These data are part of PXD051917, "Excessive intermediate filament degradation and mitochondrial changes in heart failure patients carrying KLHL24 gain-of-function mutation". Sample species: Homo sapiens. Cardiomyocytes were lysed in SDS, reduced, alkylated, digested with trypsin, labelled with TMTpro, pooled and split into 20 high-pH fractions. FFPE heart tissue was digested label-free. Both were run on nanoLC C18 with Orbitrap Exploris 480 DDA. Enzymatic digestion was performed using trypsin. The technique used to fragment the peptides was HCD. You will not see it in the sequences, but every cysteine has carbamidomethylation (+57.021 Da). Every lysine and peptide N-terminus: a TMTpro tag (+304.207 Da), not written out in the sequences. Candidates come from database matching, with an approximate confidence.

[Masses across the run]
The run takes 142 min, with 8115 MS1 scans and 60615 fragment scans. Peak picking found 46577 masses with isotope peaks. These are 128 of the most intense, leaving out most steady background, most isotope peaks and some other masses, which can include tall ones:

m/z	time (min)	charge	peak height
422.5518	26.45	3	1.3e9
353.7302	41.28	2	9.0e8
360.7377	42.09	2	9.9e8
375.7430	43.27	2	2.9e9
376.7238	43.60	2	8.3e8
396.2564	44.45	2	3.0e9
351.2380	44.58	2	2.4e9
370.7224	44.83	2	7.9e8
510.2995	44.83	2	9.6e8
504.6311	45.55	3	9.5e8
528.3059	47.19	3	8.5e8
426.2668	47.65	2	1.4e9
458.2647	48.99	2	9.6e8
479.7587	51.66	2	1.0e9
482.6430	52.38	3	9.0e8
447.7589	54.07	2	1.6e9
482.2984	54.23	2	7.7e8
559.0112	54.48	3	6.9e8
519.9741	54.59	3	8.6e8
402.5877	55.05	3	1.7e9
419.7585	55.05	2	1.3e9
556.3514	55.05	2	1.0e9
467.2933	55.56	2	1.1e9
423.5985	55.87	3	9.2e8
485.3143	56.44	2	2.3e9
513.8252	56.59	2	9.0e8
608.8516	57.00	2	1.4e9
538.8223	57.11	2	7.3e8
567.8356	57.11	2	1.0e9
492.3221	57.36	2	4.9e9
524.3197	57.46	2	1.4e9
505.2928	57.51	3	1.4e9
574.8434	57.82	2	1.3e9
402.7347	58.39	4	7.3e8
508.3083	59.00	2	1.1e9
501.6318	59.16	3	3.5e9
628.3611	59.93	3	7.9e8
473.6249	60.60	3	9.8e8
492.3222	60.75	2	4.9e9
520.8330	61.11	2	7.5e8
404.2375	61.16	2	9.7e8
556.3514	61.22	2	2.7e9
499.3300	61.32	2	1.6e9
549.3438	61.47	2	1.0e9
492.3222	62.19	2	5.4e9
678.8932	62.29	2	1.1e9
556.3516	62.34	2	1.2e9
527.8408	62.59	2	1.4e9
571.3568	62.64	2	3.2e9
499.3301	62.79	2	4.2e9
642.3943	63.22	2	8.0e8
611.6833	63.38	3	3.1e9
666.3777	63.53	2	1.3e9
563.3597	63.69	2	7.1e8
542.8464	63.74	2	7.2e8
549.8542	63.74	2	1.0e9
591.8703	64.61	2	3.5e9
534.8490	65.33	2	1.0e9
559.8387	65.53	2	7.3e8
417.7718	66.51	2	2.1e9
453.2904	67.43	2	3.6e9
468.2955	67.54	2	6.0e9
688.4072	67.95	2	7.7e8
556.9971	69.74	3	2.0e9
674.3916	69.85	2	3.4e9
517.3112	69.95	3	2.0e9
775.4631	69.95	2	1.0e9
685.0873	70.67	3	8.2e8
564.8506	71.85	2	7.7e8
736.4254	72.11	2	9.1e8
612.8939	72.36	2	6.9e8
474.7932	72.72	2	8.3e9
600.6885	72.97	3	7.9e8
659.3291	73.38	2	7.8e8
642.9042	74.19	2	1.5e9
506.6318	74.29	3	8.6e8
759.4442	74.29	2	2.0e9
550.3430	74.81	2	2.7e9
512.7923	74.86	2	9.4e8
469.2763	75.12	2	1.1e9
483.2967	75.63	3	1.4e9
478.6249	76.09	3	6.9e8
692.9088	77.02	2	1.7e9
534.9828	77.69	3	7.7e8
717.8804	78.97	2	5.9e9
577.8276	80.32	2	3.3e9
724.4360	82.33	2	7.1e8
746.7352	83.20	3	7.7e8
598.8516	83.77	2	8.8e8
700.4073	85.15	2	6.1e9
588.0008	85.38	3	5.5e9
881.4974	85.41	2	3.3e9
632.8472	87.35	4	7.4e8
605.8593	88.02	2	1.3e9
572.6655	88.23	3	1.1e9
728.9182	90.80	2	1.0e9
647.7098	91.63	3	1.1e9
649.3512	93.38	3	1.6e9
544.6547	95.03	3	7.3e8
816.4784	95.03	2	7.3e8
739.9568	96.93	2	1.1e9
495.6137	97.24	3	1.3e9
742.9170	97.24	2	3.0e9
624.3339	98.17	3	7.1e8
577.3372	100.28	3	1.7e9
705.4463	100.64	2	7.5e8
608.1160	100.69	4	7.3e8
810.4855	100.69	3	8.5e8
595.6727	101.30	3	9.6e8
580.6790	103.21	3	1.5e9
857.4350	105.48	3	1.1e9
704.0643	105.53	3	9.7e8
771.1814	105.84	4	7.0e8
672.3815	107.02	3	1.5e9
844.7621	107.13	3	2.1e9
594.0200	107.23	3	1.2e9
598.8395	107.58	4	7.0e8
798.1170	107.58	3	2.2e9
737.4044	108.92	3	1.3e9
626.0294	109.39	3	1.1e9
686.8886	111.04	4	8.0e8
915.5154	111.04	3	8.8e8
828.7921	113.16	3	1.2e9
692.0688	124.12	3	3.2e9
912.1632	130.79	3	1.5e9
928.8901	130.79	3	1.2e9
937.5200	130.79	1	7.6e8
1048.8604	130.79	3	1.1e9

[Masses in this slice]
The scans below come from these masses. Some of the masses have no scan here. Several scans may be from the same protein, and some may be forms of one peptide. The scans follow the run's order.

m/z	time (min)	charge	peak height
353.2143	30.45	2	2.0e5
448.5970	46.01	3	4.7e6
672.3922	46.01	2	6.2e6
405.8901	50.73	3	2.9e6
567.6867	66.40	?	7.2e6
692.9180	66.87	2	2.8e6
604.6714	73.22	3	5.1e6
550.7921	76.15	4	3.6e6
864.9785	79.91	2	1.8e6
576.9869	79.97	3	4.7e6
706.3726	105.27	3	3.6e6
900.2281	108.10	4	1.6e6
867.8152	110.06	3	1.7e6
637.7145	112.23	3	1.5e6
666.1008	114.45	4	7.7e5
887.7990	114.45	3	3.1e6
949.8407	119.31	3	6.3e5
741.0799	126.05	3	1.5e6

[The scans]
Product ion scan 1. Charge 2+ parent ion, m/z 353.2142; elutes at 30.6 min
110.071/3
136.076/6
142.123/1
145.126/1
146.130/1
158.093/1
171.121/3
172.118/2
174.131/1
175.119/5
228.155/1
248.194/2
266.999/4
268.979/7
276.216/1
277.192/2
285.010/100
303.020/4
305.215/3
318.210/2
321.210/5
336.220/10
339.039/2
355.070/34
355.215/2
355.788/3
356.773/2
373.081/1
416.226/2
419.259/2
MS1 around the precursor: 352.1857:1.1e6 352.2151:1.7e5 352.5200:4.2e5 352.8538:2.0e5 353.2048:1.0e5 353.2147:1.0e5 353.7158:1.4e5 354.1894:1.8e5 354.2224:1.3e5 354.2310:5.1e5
Interpreted peaks: nothing assigned
Best candidate: no reliable match

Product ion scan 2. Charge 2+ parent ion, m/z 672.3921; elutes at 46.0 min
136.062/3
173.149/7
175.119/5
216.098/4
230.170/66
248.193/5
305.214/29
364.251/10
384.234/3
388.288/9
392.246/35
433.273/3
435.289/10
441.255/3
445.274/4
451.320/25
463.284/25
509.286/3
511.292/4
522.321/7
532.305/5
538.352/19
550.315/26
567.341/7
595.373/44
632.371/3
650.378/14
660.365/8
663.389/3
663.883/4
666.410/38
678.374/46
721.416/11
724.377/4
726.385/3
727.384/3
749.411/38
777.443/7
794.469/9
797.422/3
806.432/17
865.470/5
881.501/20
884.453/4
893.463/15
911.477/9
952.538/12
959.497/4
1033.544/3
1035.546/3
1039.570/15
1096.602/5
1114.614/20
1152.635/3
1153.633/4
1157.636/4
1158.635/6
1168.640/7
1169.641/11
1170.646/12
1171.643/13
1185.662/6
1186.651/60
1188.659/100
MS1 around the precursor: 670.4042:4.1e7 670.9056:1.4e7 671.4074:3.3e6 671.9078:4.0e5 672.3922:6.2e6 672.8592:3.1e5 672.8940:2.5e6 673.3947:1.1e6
Interpreted peaks: {"451.32": "y_1", "538.35": "y_2", "595.37": "y_3", "666.41": "y_4", "794.47": "y_5", "881.50": "y_6", "441.26": "y_6(2+)", "952.54": "y_7", "392.25": "b_1", "463.28": "b_2", "550.32": "b_3", "678.37": "b_4", "749.41": "b_5", "806.43": "b_6", "893.46": "b_7", "777.44": "y_5-17", "445.27": "b_2-18", "532.31": "b_3-18", "660.37": "b_4-18", "364.25": "a_1", "435.29": "a_2", "522.32": "a_3", "650.38": "a_4", "721.42": "a_5", "865.47": "a_7", "663.39": "parent-18(2+)", "663.88": "parent-17(2+)", "216.10": "int. SQ", "305.21": "cleaved tag"}
Best candidate: SASQAGSK
Confidence: near certain, 99%
Other possibilities: n/a

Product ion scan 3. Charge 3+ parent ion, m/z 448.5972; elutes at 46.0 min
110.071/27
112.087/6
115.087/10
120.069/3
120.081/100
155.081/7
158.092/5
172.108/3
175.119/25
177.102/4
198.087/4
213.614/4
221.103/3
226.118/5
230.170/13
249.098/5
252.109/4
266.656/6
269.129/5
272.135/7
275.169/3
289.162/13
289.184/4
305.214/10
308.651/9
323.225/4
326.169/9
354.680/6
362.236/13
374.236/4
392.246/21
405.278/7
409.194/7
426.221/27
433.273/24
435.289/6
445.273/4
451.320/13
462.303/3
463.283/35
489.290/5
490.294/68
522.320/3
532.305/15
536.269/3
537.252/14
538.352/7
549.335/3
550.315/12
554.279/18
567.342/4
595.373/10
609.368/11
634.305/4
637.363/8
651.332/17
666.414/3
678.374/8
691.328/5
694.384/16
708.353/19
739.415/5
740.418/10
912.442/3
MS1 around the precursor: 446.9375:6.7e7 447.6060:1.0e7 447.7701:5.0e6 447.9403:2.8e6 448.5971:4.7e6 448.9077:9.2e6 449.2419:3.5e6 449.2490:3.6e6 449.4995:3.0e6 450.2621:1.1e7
Same neutral mass as scan 2, at another charge and at about the same time. The peaks in common include that scan's b_1, b_2, b_3, b_4, y_1, y_2, y_3 and y_4.
Interpreted peaks: {"451.32": "y_1", "538.35": "y_2", "595.37": "y_3", "666.41": "y_4", "392.25": "b_1", "463.28": "b_2", "550.32": "b_3", "678.37": "b_4", "289.18": "y_3-18(2+)", "445.27": "b_2-18", "532.31": "b_3-18", "435.29": "a_2", "522.32": "a_3", "305.21": "cleaved tag"}
Best candidate: SASQAGSK
Confidence: near certain, 99%
Other possibilities: n/a
Likely also present: GAGFGPQHNR (3+, m/z 448.91): y_1 175.12, y_2 289.16, y_3 426.22, b_2 433.27, b_3 490.29, y_4 554.28, b_4 637.36, y_5 651.33, b_5 694.38, y_6 708.35, y_8 912.44

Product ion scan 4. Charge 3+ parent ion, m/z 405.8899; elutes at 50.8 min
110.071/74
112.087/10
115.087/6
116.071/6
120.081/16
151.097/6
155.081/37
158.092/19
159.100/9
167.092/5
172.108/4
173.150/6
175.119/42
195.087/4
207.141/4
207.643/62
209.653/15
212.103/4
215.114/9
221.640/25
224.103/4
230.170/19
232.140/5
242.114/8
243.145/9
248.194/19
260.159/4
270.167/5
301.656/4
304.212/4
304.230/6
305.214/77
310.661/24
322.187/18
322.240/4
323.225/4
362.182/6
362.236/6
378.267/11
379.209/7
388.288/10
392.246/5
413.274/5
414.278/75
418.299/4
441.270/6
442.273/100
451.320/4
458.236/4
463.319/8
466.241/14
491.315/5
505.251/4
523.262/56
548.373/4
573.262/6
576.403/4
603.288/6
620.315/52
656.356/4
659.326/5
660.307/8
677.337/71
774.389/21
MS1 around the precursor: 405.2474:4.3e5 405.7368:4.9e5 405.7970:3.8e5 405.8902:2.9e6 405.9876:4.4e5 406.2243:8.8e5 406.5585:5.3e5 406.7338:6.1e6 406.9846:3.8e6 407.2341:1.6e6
Interpreted peaks: {"175.12": "y_1", "232.14": "y_2", "379.21": "y_3", "466.24": "y_4", "523.26": "y_5", "620.32": "y_6", "310.66": "y_6(2+)", "677.34": "y_7", "774.39": "y_8", "442.27": "b_1", "221.64": "b_1(2+)", "270.17": "b_2(2+)", "158.09": "y_1-17", "215.11": "y_2-17", "362.18": "y_3-17", "505.25": "y_5-18", "603.29": "y_6-17", "301.66": "y_6-18(2+)", "659.33": "y_7-18", "660.31": "y_7-17", "414.28": "a_1", "155.08": "int. PG", "212.10": "int. GPG", "224.10": "int. PGS-18", "242.11": "int. PGS", "110.07": "immonium H", "112.09": "immonium R-17", "120.08": "immonium F", "305.21": "cleaved tag"}
Best candidate: HPGPGSFGR
Confidence: near certain, 99%
Other possibilities: n/a

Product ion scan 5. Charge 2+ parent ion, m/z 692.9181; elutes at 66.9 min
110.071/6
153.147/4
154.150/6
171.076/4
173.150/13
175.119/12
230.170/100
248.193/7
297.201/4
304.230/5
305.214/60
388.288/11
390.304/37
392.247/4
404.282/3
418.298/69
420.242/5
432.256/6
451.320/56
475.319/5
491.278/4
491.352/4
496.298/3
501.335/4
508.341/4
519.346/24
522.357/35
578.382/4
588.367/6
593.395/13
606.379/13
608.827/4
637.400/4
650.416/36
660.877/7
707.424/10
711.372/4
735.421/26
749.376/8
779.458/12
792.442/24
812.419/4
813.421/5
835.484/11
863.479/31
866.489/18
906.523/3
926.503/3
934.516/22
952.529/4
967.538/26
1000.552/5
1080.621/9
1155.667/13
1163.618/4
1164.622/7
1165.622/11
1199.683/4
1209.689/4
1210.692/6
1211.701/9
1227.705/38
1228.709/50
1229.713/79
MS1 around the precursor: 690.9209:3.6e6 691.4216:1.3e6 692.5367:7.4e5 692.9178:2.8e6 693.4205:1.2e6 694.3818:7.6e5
Interpreted peaks: {"451.32": "y_1", "522.36": "y_2", "593.40": "y_3", "650.42": "y_4", "779.46": "y_5", "866.49": "y_6", "967.54": "y_7", "418.30": "b_1", "519.35": "b_2", "606.38": "b_3", "735.42": "b_4", "792.44": "b_5", "863.48": "b_6", "934.52": "b_7", "501.34": "b_2-18", "588.37": "b_3-18", "390.30": "a_1", "491.35": "a_2", "578.38": "a_3", "707.42": "a_4", "835.48": "a_6", "906.52": "a_7", "305.21": "cleaved tag"}
Best candidate: LTSEGAAK
Confidence: near certain, 99%
Other possibilities: n/a

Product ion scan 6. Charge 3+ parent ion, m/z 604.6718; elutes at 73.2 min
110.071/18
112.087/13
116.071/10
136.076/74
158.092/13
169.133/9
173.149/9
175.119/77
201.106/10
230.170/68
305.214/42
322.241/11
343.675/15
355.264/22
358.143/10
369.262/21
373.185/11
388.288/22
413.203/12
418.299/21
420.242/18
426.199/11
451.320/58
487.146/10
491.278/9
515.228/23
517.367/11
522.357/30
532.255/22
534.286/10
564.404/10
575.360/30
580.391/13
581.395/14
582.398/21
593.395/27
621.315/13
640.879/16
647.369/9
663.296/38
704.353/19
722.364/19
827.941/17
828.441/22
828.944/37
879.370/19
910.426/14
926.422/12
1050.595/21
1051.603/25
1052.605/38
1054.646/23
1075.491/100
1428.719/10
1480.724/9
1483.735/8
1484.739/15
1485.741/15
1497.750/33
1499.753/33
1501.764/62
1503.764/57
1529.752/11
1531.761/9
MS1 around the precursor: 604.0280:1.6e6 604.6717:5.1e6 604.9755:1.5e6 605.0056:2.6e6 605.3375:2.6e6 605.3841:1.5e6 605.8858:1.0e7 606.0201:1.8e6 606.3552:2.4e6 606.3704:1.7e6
Interpreted peaks: {"175.12": "y_1", "532.26": "y_4", "663.30": "y_5", "879.37": "y_7", "1075.49": "y_9", "369.26": "b_1(2+)", "575.36": "b_5(2+)", "640.88": "b_6(2+)", "158.09": "y_1-17", "515.23": "y_4-17", "358.14": "int. EMP", "413.20": "int. PVSE", "112.09": "immonium R-17", "305.21": "cleaved tag"}
Best candidate: KPVSEMPMER
Confidence: near certain, 99%
Other possibilities: n/a

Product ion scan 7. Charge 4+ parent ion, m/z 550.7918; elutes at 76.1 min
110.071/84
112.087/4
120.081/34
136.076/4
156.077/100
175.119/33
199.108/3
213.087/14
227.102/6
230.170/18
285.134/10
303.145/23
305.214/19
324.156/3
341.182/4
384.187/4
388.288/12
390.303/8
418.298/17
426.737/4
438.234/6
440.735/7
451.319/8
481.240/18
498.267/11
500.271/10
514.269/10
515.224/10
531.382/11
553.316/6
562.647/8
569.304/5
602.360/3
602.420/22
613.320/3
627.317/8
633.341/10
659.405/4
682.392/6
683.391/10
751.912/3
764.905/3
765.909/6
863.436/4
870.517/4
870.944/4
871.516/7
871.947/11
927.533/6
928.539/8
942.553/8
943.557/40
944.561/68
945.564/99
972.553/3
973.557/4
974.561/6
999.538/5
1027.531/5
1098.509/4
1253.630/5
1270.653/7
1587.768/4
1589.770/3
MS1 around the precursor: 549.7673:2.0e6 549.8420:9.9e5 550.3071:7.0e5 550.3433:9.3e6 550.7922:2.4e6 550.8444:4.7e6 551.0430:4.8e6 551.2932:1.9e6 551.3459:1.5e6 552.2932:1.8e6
Interpreted peaks: {"156.08": "y_1", "303.15": "y_2", "515.22": "y_4", "440.74": "b_5(2+)", "1027.53": "b_6", "514.27": "b_6(2+)", "1253.63": "b_8", "627.32": "b_8(2+)", "562.65": "b_9(3+)", "633.34": "b_11(3+)", "285.13": "y_2-18", "602.36": "b_3-17", "863.44": "b_5-17", "999.54": "a_6", "659.41": "int. PEK", "110.07": "immonium H", "112.09": "immonium R-17", "120.08": "immonium F", "305.21": "cleaved tag"}
Best candidate: RTGCTFPEKPDFH
Confidence: near certain, 99%
Other possibilities: n/a

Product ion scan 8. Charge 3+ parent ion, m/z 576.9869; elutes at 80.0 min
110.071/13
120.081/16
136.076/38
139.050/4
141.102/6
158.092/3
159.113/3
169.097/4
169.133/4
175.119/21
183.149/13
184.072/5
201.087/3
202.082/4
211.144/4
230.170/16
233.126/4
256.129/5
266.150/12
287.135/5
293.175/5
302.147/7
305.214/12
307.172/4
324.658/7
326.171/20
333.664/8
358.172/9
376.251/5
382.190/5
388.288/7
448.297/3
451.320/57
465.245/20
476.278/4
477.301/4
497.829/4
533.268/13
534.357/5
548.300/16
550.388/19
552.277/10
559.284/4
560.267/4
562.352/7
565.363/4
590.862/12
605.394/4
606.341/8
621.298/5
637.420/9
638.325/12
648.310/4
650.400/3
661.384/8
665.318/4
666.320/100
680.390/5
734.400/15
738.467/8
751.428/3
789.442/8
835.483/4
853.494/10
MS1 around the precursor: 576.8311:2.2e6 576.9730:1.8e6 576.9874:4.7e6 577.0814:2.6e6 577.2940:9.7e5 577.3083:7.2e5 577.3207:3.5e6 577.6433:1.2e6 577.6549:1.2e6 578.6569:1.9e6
Interpreted peaks: {"451.32": "y_1", "550.39": "y_2", "637.42": "y_3", "738.47": "y_4", "853.49": "y_5", "465.25": "b_1", "552.28": "b_2", "666.32": "b_3", "835.48": "y_5-18", "648.31": "b_3-18", "638.33": "a_3", "326.17": "int. PLD", "305.21": "cleaved tag"}
Best candidate: CSNPLDTSVK
Confidence: near certain, 99%
Other possibilities: n/a

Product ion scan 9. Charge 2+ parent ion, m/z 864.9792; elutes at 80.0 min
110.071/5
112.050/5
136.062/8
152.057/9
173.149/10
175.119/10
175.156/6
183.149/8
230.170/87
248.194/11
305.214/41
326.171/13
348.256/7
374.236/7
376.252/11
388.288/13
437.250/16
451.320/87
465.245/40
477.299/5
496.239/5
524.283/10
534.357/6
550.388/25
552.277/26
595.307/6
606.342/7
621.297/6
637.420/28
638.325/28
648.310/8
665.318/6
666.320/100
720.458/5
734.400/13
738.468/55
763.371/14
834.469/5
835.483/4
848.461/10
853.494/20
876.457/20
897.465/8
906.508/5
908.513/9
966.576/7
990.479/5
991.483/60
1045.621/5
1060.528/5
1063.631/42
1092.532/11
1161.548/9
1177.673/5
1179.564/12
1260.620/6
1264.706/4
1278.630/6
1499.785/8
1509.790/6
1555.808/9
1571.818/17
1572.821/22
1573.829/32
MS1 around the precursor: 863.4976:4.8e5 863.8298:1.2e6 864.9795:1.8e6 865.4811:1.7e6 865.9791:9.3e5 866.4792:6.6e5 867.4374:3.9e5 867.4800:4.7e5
Same neutral mass as scan 8, in a different charge state and at about the same time. Shared peaks include scan 8's b_1, b_2, b_3, y_1, y_2, y_3, y_4 and y_5.
Interpreted peaks: {"451.32": "y_1", "550.39": "y_2", "637.42": "y_3", "738.47": "y_4", "853.49": "y_5", "966.58": "y_6", "1063.63": "y_7", "1177.67": "y_8", "1264.71": "y_9", "465.25": "b_1", "552.28": "b_2", "666.32": "b_3", "763.37": "b_4", "876.46": "b_5", "991.48": "b_6", "1092.53": "b_7", "1179.56": "b_8", "1278.63": "b_9", "720.46": "y_4-18", "835.48": "y_5-18", "1045.62": "y_7-18", "648.31": "b_3-18", "1161.55": "b_8-18", "1260.62": "b_9-18", "437.25": "a_1", "524.28": "a_2", "638.33": "a_3", "848.46": "a_5", "326.17": "int. PLD", "305.21": "cleaved tag"}
Best candidate: CSNPLDTSVK
Confidence: near certain, 99%
Other possibilities: n/a

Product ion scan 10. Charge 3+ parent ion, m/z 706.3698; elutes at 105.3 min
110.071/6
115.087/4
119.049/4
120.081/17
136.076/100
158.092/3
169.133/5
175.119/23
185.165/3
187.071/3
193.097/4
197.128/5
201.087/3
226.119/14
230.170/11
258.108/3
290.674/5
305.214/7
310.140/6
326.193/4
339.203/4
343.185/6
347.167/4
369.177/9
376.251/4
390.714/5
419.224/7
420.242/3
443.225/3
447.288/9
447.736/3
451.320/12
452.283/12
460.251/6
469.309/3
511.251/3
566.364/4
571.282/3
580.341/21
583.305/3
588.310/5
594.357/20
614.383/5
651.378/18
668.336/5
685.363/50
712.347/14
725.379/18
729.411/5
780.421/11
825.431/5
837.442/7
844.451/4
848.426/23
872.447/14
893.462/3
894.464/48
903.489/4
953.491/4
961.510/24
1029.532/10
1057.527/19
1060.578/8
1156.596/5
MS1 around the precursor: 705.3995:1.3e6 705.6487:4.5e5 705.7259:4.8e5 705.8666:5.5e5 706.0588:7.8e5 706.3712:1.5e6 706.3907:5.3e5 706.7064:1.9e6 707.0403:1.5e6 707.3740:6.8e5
Interpreted peaks: {"175.12": "y_1", "347.17": "y_3", "460.25": "y_4", "588.31": "y_5", "685.36": "y_6", "343.19": "y_6(2+)", "848.43": "y_7", "961.51": "y_8", "1060.58": "y_9", "452.28": "b_1", "580.34": "b_2", "651.38": "b_3", "780.42": "b_4", "837.44": "b_5", "894.46": "b_6", "1057.53": "b_7", "1156.60": "b_8", "158.09": "y_1-17", "443.23": "y_4-17", "571.28": "y_5-17", "668.34": "y_6-17", "1029.53": "a_7", "187.07": "int. EG", "201.09": "int. AE", "226.12": "int. PQ", "258.11": "int. AEG", "339.20": "int. PQI", "511.25": "int. PQIGD", "120.08": "immonium F", "136.08": "immonium Y", "305.21": "cleaved tag"}
Best candidate: FQAEGGYVLYPQIGDR
Confidence: near certain, 99%
Other possibilities: n/a

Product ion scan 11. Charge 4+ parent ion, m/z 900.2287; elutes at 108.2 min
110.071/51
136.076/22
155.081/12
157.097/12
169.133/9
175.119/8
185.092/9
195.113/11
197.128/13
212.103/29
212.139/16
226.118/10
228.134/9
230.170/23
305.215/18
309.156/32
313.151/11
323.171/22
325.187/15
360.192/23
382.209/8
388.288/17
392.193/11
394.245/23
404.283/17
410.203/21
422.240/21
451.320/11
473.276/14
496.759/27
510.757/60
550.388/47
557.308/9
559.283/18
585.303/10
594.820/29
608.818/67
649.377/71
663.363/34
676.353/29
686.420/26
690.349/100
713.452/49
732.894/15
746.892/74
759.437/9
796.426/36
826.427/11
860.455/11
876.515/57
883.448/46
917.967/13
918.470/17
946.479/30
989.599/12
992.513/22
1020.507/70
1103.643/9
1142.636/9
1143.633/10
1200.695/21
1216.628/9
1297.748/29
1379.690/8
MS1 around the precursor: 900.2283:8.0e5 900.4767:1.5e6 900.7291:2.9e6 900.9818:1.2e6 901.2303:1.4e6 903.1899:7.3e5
Interpreted peaks: {"550.39": "y_2", "713.45": "y_3", "876.52": "y_4", "989.60": "y_5", "1103.64": "y_6", "1200.70": "y_7", "1297.75": "y_8", "649.38": "y_8(2+)", "404.28": "b_1", "663.36": "b_4", "826.43": "b_5", "883.45": "b_6", "1020.51": "b_7", "510.76": "b_7(2+)", "559.28": "b_8(2+)", "1216.63": "b_9", "608.82": "b_9(2+)", "1379.69": "b_10", "690.35": "b_10(2+)", "746.89": "b_11(2+)", "796.43": "b_12(2+)", "860.46": "b_13(2+)", "917.97": "b_14(2+)", "946.48": "b_15(2+)", "992.51": "a_7", "155.08": "int. GP", "157.10": "int. SP-28", "169.13": "int. PV-28", "185.09": "int. SP", "195.11": "int. PP", "197.13": "int. PV", "212.10": "int. PN", "226.12": "int. PQ", "228.13": "int. VQ", "309.16": "int. PPN", "313.15": "int. PQS", "323.17": "int. PPQ", "325.19": "int. PNI", "360.19": "int. PVY", "410.20": "int. PPQS", "422.24": "int. PPNI", "473.28": "int. PVYI", "585.30": "int. PPNIY", "759.44": "int. YYK", "110.07": "immonium H", "136.08": "immonium Y", "305.22": "cleaved tag", "918.47": "b_14(2+) isotope"}
Best candidate: VSGDYGHPVYIVQDGPPQSPPNIYYKV
Confidence: near certain, 99%
Other possibilities: n/a

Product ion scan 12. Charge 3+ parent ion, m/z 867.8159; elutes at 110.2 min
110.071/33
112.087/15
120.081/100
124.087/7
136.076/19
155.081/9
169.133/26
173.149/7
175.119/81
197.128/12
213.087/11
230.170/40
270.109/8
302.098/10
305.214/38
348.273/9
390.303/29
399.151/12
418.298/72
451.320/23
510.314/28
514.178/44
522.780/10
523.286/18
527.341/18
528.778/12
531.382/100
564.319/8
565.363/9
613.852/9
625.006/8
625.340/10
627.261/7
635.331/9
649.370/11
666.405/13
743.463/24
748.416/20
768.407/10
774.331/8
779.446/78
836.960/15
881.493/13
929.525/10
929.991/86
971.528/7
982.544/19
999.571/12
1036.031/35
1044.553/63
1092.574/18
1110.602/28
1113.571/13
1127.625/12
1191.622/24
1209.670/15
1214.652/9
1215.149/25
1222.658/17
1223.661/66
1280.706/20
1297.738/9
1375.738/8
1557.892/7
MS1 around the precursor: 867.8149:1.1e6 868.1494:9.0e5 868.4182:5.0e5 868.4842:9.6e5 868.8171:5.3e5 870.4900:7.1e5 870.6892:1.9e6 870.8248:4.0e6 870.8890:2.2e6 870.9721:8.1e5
Interpreted peaks: {"175.12": "y_1", "527.34": "y_4", "999.57": "y_9", "1127.63": "y_10", "564.32": "y_10(2+)", "613.85": "y_11(2+)", "1297.74": "y_12", "649.37": "y_12(2+)", "1557.89": "y_14", "779.45": "y_14(2+)", "836.96": "y_15(2+)", "929.99": "y_17(2+)", "1036.03": "y_19(2+)", "1092.57": "y_20(2+)", "418.30": "b_1", "531.38": "b_2", "743.46": "b_4", "929.53": "b_6", "1044.55": "b_7", "1191.62": "b_8", "1375.74": "b_10", "510.31": "y_4-17", "666.41": "y_6-17", "881.49": "y_8-17", "982.54": "y_9-17", "1110.60": "y_10-17", "1209.67": "y_11-17", "1280.71": "y_12-17", "390.30": "a_1", "169.13": "int. VP-28", "197.13": "int. VP", "213.09": "int. PD", "270.11": "int. PDG", "302.10": "int. DGE", "399.15": "int. PDGE", "514.18": "int. PDGED", "112.09": "immonium R-17", "120.08": "immonium F", "305.21": "cleaved tag"}
Best candidate: ILPDGEDFLAVQTSQGVPVRR
Confidence: near certain, 99%
Other possibilities: n/a

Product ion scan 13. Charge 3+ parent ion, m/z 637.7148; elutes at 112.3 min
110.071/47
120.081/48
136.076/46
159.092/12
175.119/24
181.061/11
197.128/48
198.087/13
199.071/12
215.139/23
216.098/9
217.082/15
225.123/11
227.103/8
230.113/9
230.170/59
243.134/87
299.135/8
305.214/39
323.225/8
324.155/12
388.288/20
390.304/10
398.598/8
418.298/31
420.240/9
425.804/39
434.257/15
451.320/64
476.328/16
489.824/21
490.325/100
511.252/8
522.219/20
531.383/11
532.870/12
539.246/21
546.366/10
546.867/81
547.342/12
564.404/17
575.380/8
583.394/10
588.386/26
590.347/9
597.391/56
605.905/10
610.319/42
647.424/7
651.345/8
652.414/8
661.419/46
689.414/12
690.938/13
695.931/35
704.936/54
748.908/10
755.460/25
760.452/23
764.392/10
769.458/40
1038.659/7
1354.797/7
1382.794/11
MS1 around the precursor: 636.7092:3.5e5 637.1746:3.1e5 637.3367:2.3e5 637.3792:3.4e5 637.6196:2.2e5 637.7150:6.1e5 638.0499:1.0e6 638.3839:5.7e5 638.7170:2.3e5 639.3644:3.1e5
Interpreted peaks: {"418.30": "b_1", "425.80": "b_2(2+)", "490.33": "b_3(2+)", "546.87": "b_4(2+)", "597.39": "b_5(2+)", "661.42": "b_6(2+)", "704.94": "b_7(2+)", "769.46": "b_8(2+)", "243.13": "y_2-18", "588.39": "b_5-18(2+)", "652.41": "b_6-18(2+)", "695.93": "b_7-18(2+)", "760.45": "b_8-18(2+)", "390.30": "a_1", "197.13": "int. LT-18", "198.09": "int. QS-18", "199.07": "int. SE-18", "215.14": "int. LT", "216.10": "int. QS", "217.08": "int. SE", "230.11": "int. TQ", "305.21": "cleaved tag"}
Best candidate: IKELTQSELEL
Confidence: near certain, 99%
Other possibilities: n/a

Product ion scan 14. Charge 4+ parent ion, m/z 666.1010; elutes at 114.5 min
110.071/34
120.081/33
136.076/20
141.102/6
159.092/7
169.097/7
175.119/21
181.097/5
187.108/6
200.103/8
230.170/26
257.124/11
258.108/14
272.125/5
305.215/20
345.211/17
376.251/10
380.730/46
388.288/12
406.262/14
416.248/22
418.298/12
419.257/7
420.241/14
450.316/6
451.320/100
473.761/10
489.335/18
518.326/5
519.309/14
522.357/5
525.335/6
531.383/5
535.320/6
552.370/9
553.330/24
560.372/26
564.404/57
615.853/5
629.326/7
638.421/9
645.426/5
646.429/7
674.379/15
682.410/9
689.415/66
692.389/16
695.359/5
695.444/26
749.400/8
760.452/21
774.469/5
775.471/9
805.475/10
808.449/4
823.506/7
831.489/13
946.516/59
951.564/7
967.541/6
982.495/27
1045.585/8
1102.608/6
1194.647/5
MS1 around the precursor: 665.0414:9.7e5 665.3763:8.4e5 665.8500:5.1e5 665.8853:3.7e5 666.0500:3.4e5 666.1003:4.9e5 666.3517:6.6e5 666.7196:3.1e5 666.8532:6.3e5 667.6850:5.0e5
Interpreted peaks: {"175.12": "y_1", "629.33": "y_5", "982.50": "y_9", "419.26": "b_1", "518.33": "b_2", "692.39": "b_4", "805.48": "b_5", "674.38": "b_4-18", "120.08": "immonium F", "305.22": "cleaved tag"}
Best candidate: NVSSILGFDSNQLPANAPIEDR
Confidence: very likely, 90%
Other possibilities: n/a

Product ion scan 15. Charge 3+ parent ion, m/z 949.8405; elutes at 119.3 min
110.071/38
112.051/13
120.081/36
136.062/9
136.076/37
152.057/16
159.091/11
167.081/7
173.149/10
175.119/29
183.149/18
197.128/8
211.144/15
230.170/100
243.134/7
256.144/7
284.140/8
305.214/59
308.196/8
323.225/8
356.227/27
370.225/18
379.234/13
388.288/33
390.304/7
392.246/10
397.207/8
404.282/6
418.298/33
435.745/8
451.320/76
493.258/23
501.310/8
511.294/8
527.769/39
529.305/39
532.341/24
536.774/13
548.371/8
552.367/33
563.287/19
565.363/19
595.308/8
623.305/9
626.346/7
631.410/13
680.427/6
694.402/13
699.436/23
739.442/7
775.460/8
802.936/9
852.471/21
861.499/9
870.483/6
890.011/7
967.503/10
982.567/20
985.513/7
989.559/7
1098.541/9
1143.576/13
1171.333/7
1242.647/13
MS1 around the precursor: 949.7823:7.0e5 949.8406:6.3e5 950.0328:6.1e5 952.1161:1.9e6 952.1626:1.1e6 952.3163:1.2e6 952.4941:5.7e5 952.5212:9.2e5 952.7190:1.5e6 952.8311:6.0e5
Interpreted peaks: {"451.32": "y_1", "552.37": "y_2", "699.44": "y_3", "982.57": "y_5", "802.94": "y_11(2+)", "852.47": "y_12(2+)", "392.25": "b_1", "529.31": "b_2", "739.44": "b_4", "370.23": "b_4(2+)", "870.48": "b_5", "435.75": "b_5(2+)", "985.51": "b_6", "493.26": "b_6(2+)", "536.77": "b_7(2+)", "1143.58": "b_8", "1242.65": "b_9", "511.29": "b_2-18", "967.50": "b_6-18", "527.77": "b_7-18(2+)", "563.29": "b_8-18(2+)", "501.31": "a_2", "183.15": "int. PL-28", "197.13": "int. VP", "211.14": "int. PL", "256.14": "int. PW-28", "284.14": "int. PW", "308.20": "int. PPI", "379.23": "int. PPIA", "397.21": "int. PIAD", "623.31": "int. PPIADE", "110.07": "immonium H", "120.08": "immonium F", "159.09": "immonium W", "305.21": "cleaved tag"}
Best candidate: SHPLMDSAVPPIADEPWFTK as its M+1 isotope
Confidence: near certain, 99%
Other possibilities: n/a

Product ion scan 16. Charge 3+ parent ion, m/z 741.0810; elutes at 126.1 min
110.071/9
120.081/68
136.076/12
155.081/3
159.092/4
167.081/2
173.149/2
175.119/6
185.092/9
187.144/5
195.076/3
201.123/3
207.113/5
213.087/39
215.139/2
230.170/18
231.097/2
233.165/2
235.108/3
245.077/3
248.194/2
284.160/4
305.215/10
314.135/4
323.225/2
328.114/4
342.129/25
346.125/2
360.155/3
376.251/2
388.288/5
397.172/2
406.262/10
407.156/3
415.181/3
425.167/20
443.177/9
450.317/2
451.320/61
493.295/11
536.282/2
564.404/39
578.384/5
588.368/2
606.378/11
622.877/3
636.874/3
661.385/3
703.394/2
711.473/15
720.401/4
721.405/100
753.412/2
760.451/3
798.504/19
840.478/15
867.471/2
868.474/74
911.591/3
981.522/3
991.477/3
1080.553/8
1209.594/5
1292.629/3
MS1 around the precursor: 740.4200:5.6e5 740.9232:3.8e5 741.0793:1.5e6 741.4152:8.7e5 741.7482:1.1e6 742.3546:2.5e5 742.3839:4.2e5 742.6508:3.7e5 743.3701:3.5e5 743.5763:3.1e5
Interpreted peaks: {"451.32": "y_1", "564.40": "y_2", "711.47": "y_3", "798.50": "y_4", "911.59": "y_5", "406.26": "b_1", "493.30": "b_2", "606.38": "b_3", "721.41": "b_4", "868.47": "b_5", "1080.55": "b_7", "1209.59": "b_8", "588.37": "b_3-18", "703.39": "b_4-18", "1292.63": "b_9-18", "578.38": "a_3", "840.48": "a_5", "185.09": "int. PD-28", "187.14": "int. TL-28", "201.12": "int. SI", "207.11": "int. SF-28", "213.09": "int. PD", "215.14": "int. TL", "231.10": "int. ET", "235.11": "int. SF", "245.08": "int. DE", "328.11": "int. DET-18", "342.13": "int. PDE", "346.13": "int. DET", "360.16": "int. DFP", "443.18": "int. PDET", "120.08": "immonium F", "305.22": "cleaved tag"}
Best candidate: TSIDFPDETLSFIK
Confidence: near certain, 99%
Other possibilities: n/a

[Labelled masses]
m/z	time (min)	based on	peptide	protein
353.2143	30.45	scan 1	unassigned	-
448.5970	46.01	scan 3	SASQAGSK	CENPV
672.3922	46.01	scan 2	SASQAGSK	CENPV
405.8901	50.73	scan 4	HPGPGSFGR	EFNB3
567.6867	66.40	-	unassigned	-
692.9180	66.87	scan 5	LTSEGAAK	CENPV
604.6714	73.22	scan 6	KPVSEMPMER	EFNB3
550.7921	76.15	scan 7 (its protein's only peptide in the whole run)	RTGCTFPEKPDFH	ADK (rests on one peptide)
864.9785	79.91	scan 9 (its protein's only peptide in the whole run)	CSNPLDTSVK	CTPS1 (rests on one peptide)
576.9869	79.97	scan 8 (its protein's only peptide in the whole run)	CSNPLDTSVK	CTPS1 (rests on one peptide)
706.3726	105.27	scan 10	FQAEGGYVLYPQIGDR	EFNB3
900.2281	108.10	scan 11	VSGDYGHPVYIVQDGPPQSPPNIYYKV	EFNB3
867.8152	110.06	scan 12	ILPDGEDFLAVQTSQGVPVRR	INPPL1
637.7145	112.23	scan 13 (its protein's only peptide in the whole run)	IKELTQSELEL	CCNDBP1 (rests on one peptide)
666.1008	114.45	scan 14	NVSSILGFDSNQLPANAPIEDR	PDP1
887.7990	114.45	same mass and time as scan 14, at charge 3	NVSSILGFDSNQLPANAPIEDR	PDP1
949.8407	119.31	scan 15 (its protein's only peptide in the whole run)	SHPLMDSAVPPIADEPWFTK as its M+1 isotope	SEMA6D (rests on one peptide)
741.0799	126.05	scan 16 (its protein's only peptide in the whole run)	TSIDFPDETLSFIK	SEMA6D (rests on one peptide)

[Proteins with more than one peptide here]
- Scans 2, 3 and 5: 2 peptides of Centromere protein V (CENPV, Q7Z7K6). These scans cover residues 45-52 and 127-134 of its 275 residues.
- Scans 4, 6, 10 and 11: 4 peptides of Ephrin-B3 (EFNB3, Q15768). These scans cover residues 42-57, 179-188, 263-271 and 314-340 of its 340 residues.
- Scans 15 and 16: 2 peptides of Semaphorin-6D (SEMA6D, Q8NFY4). These scans cover residues 381-414 of its 1073 residues.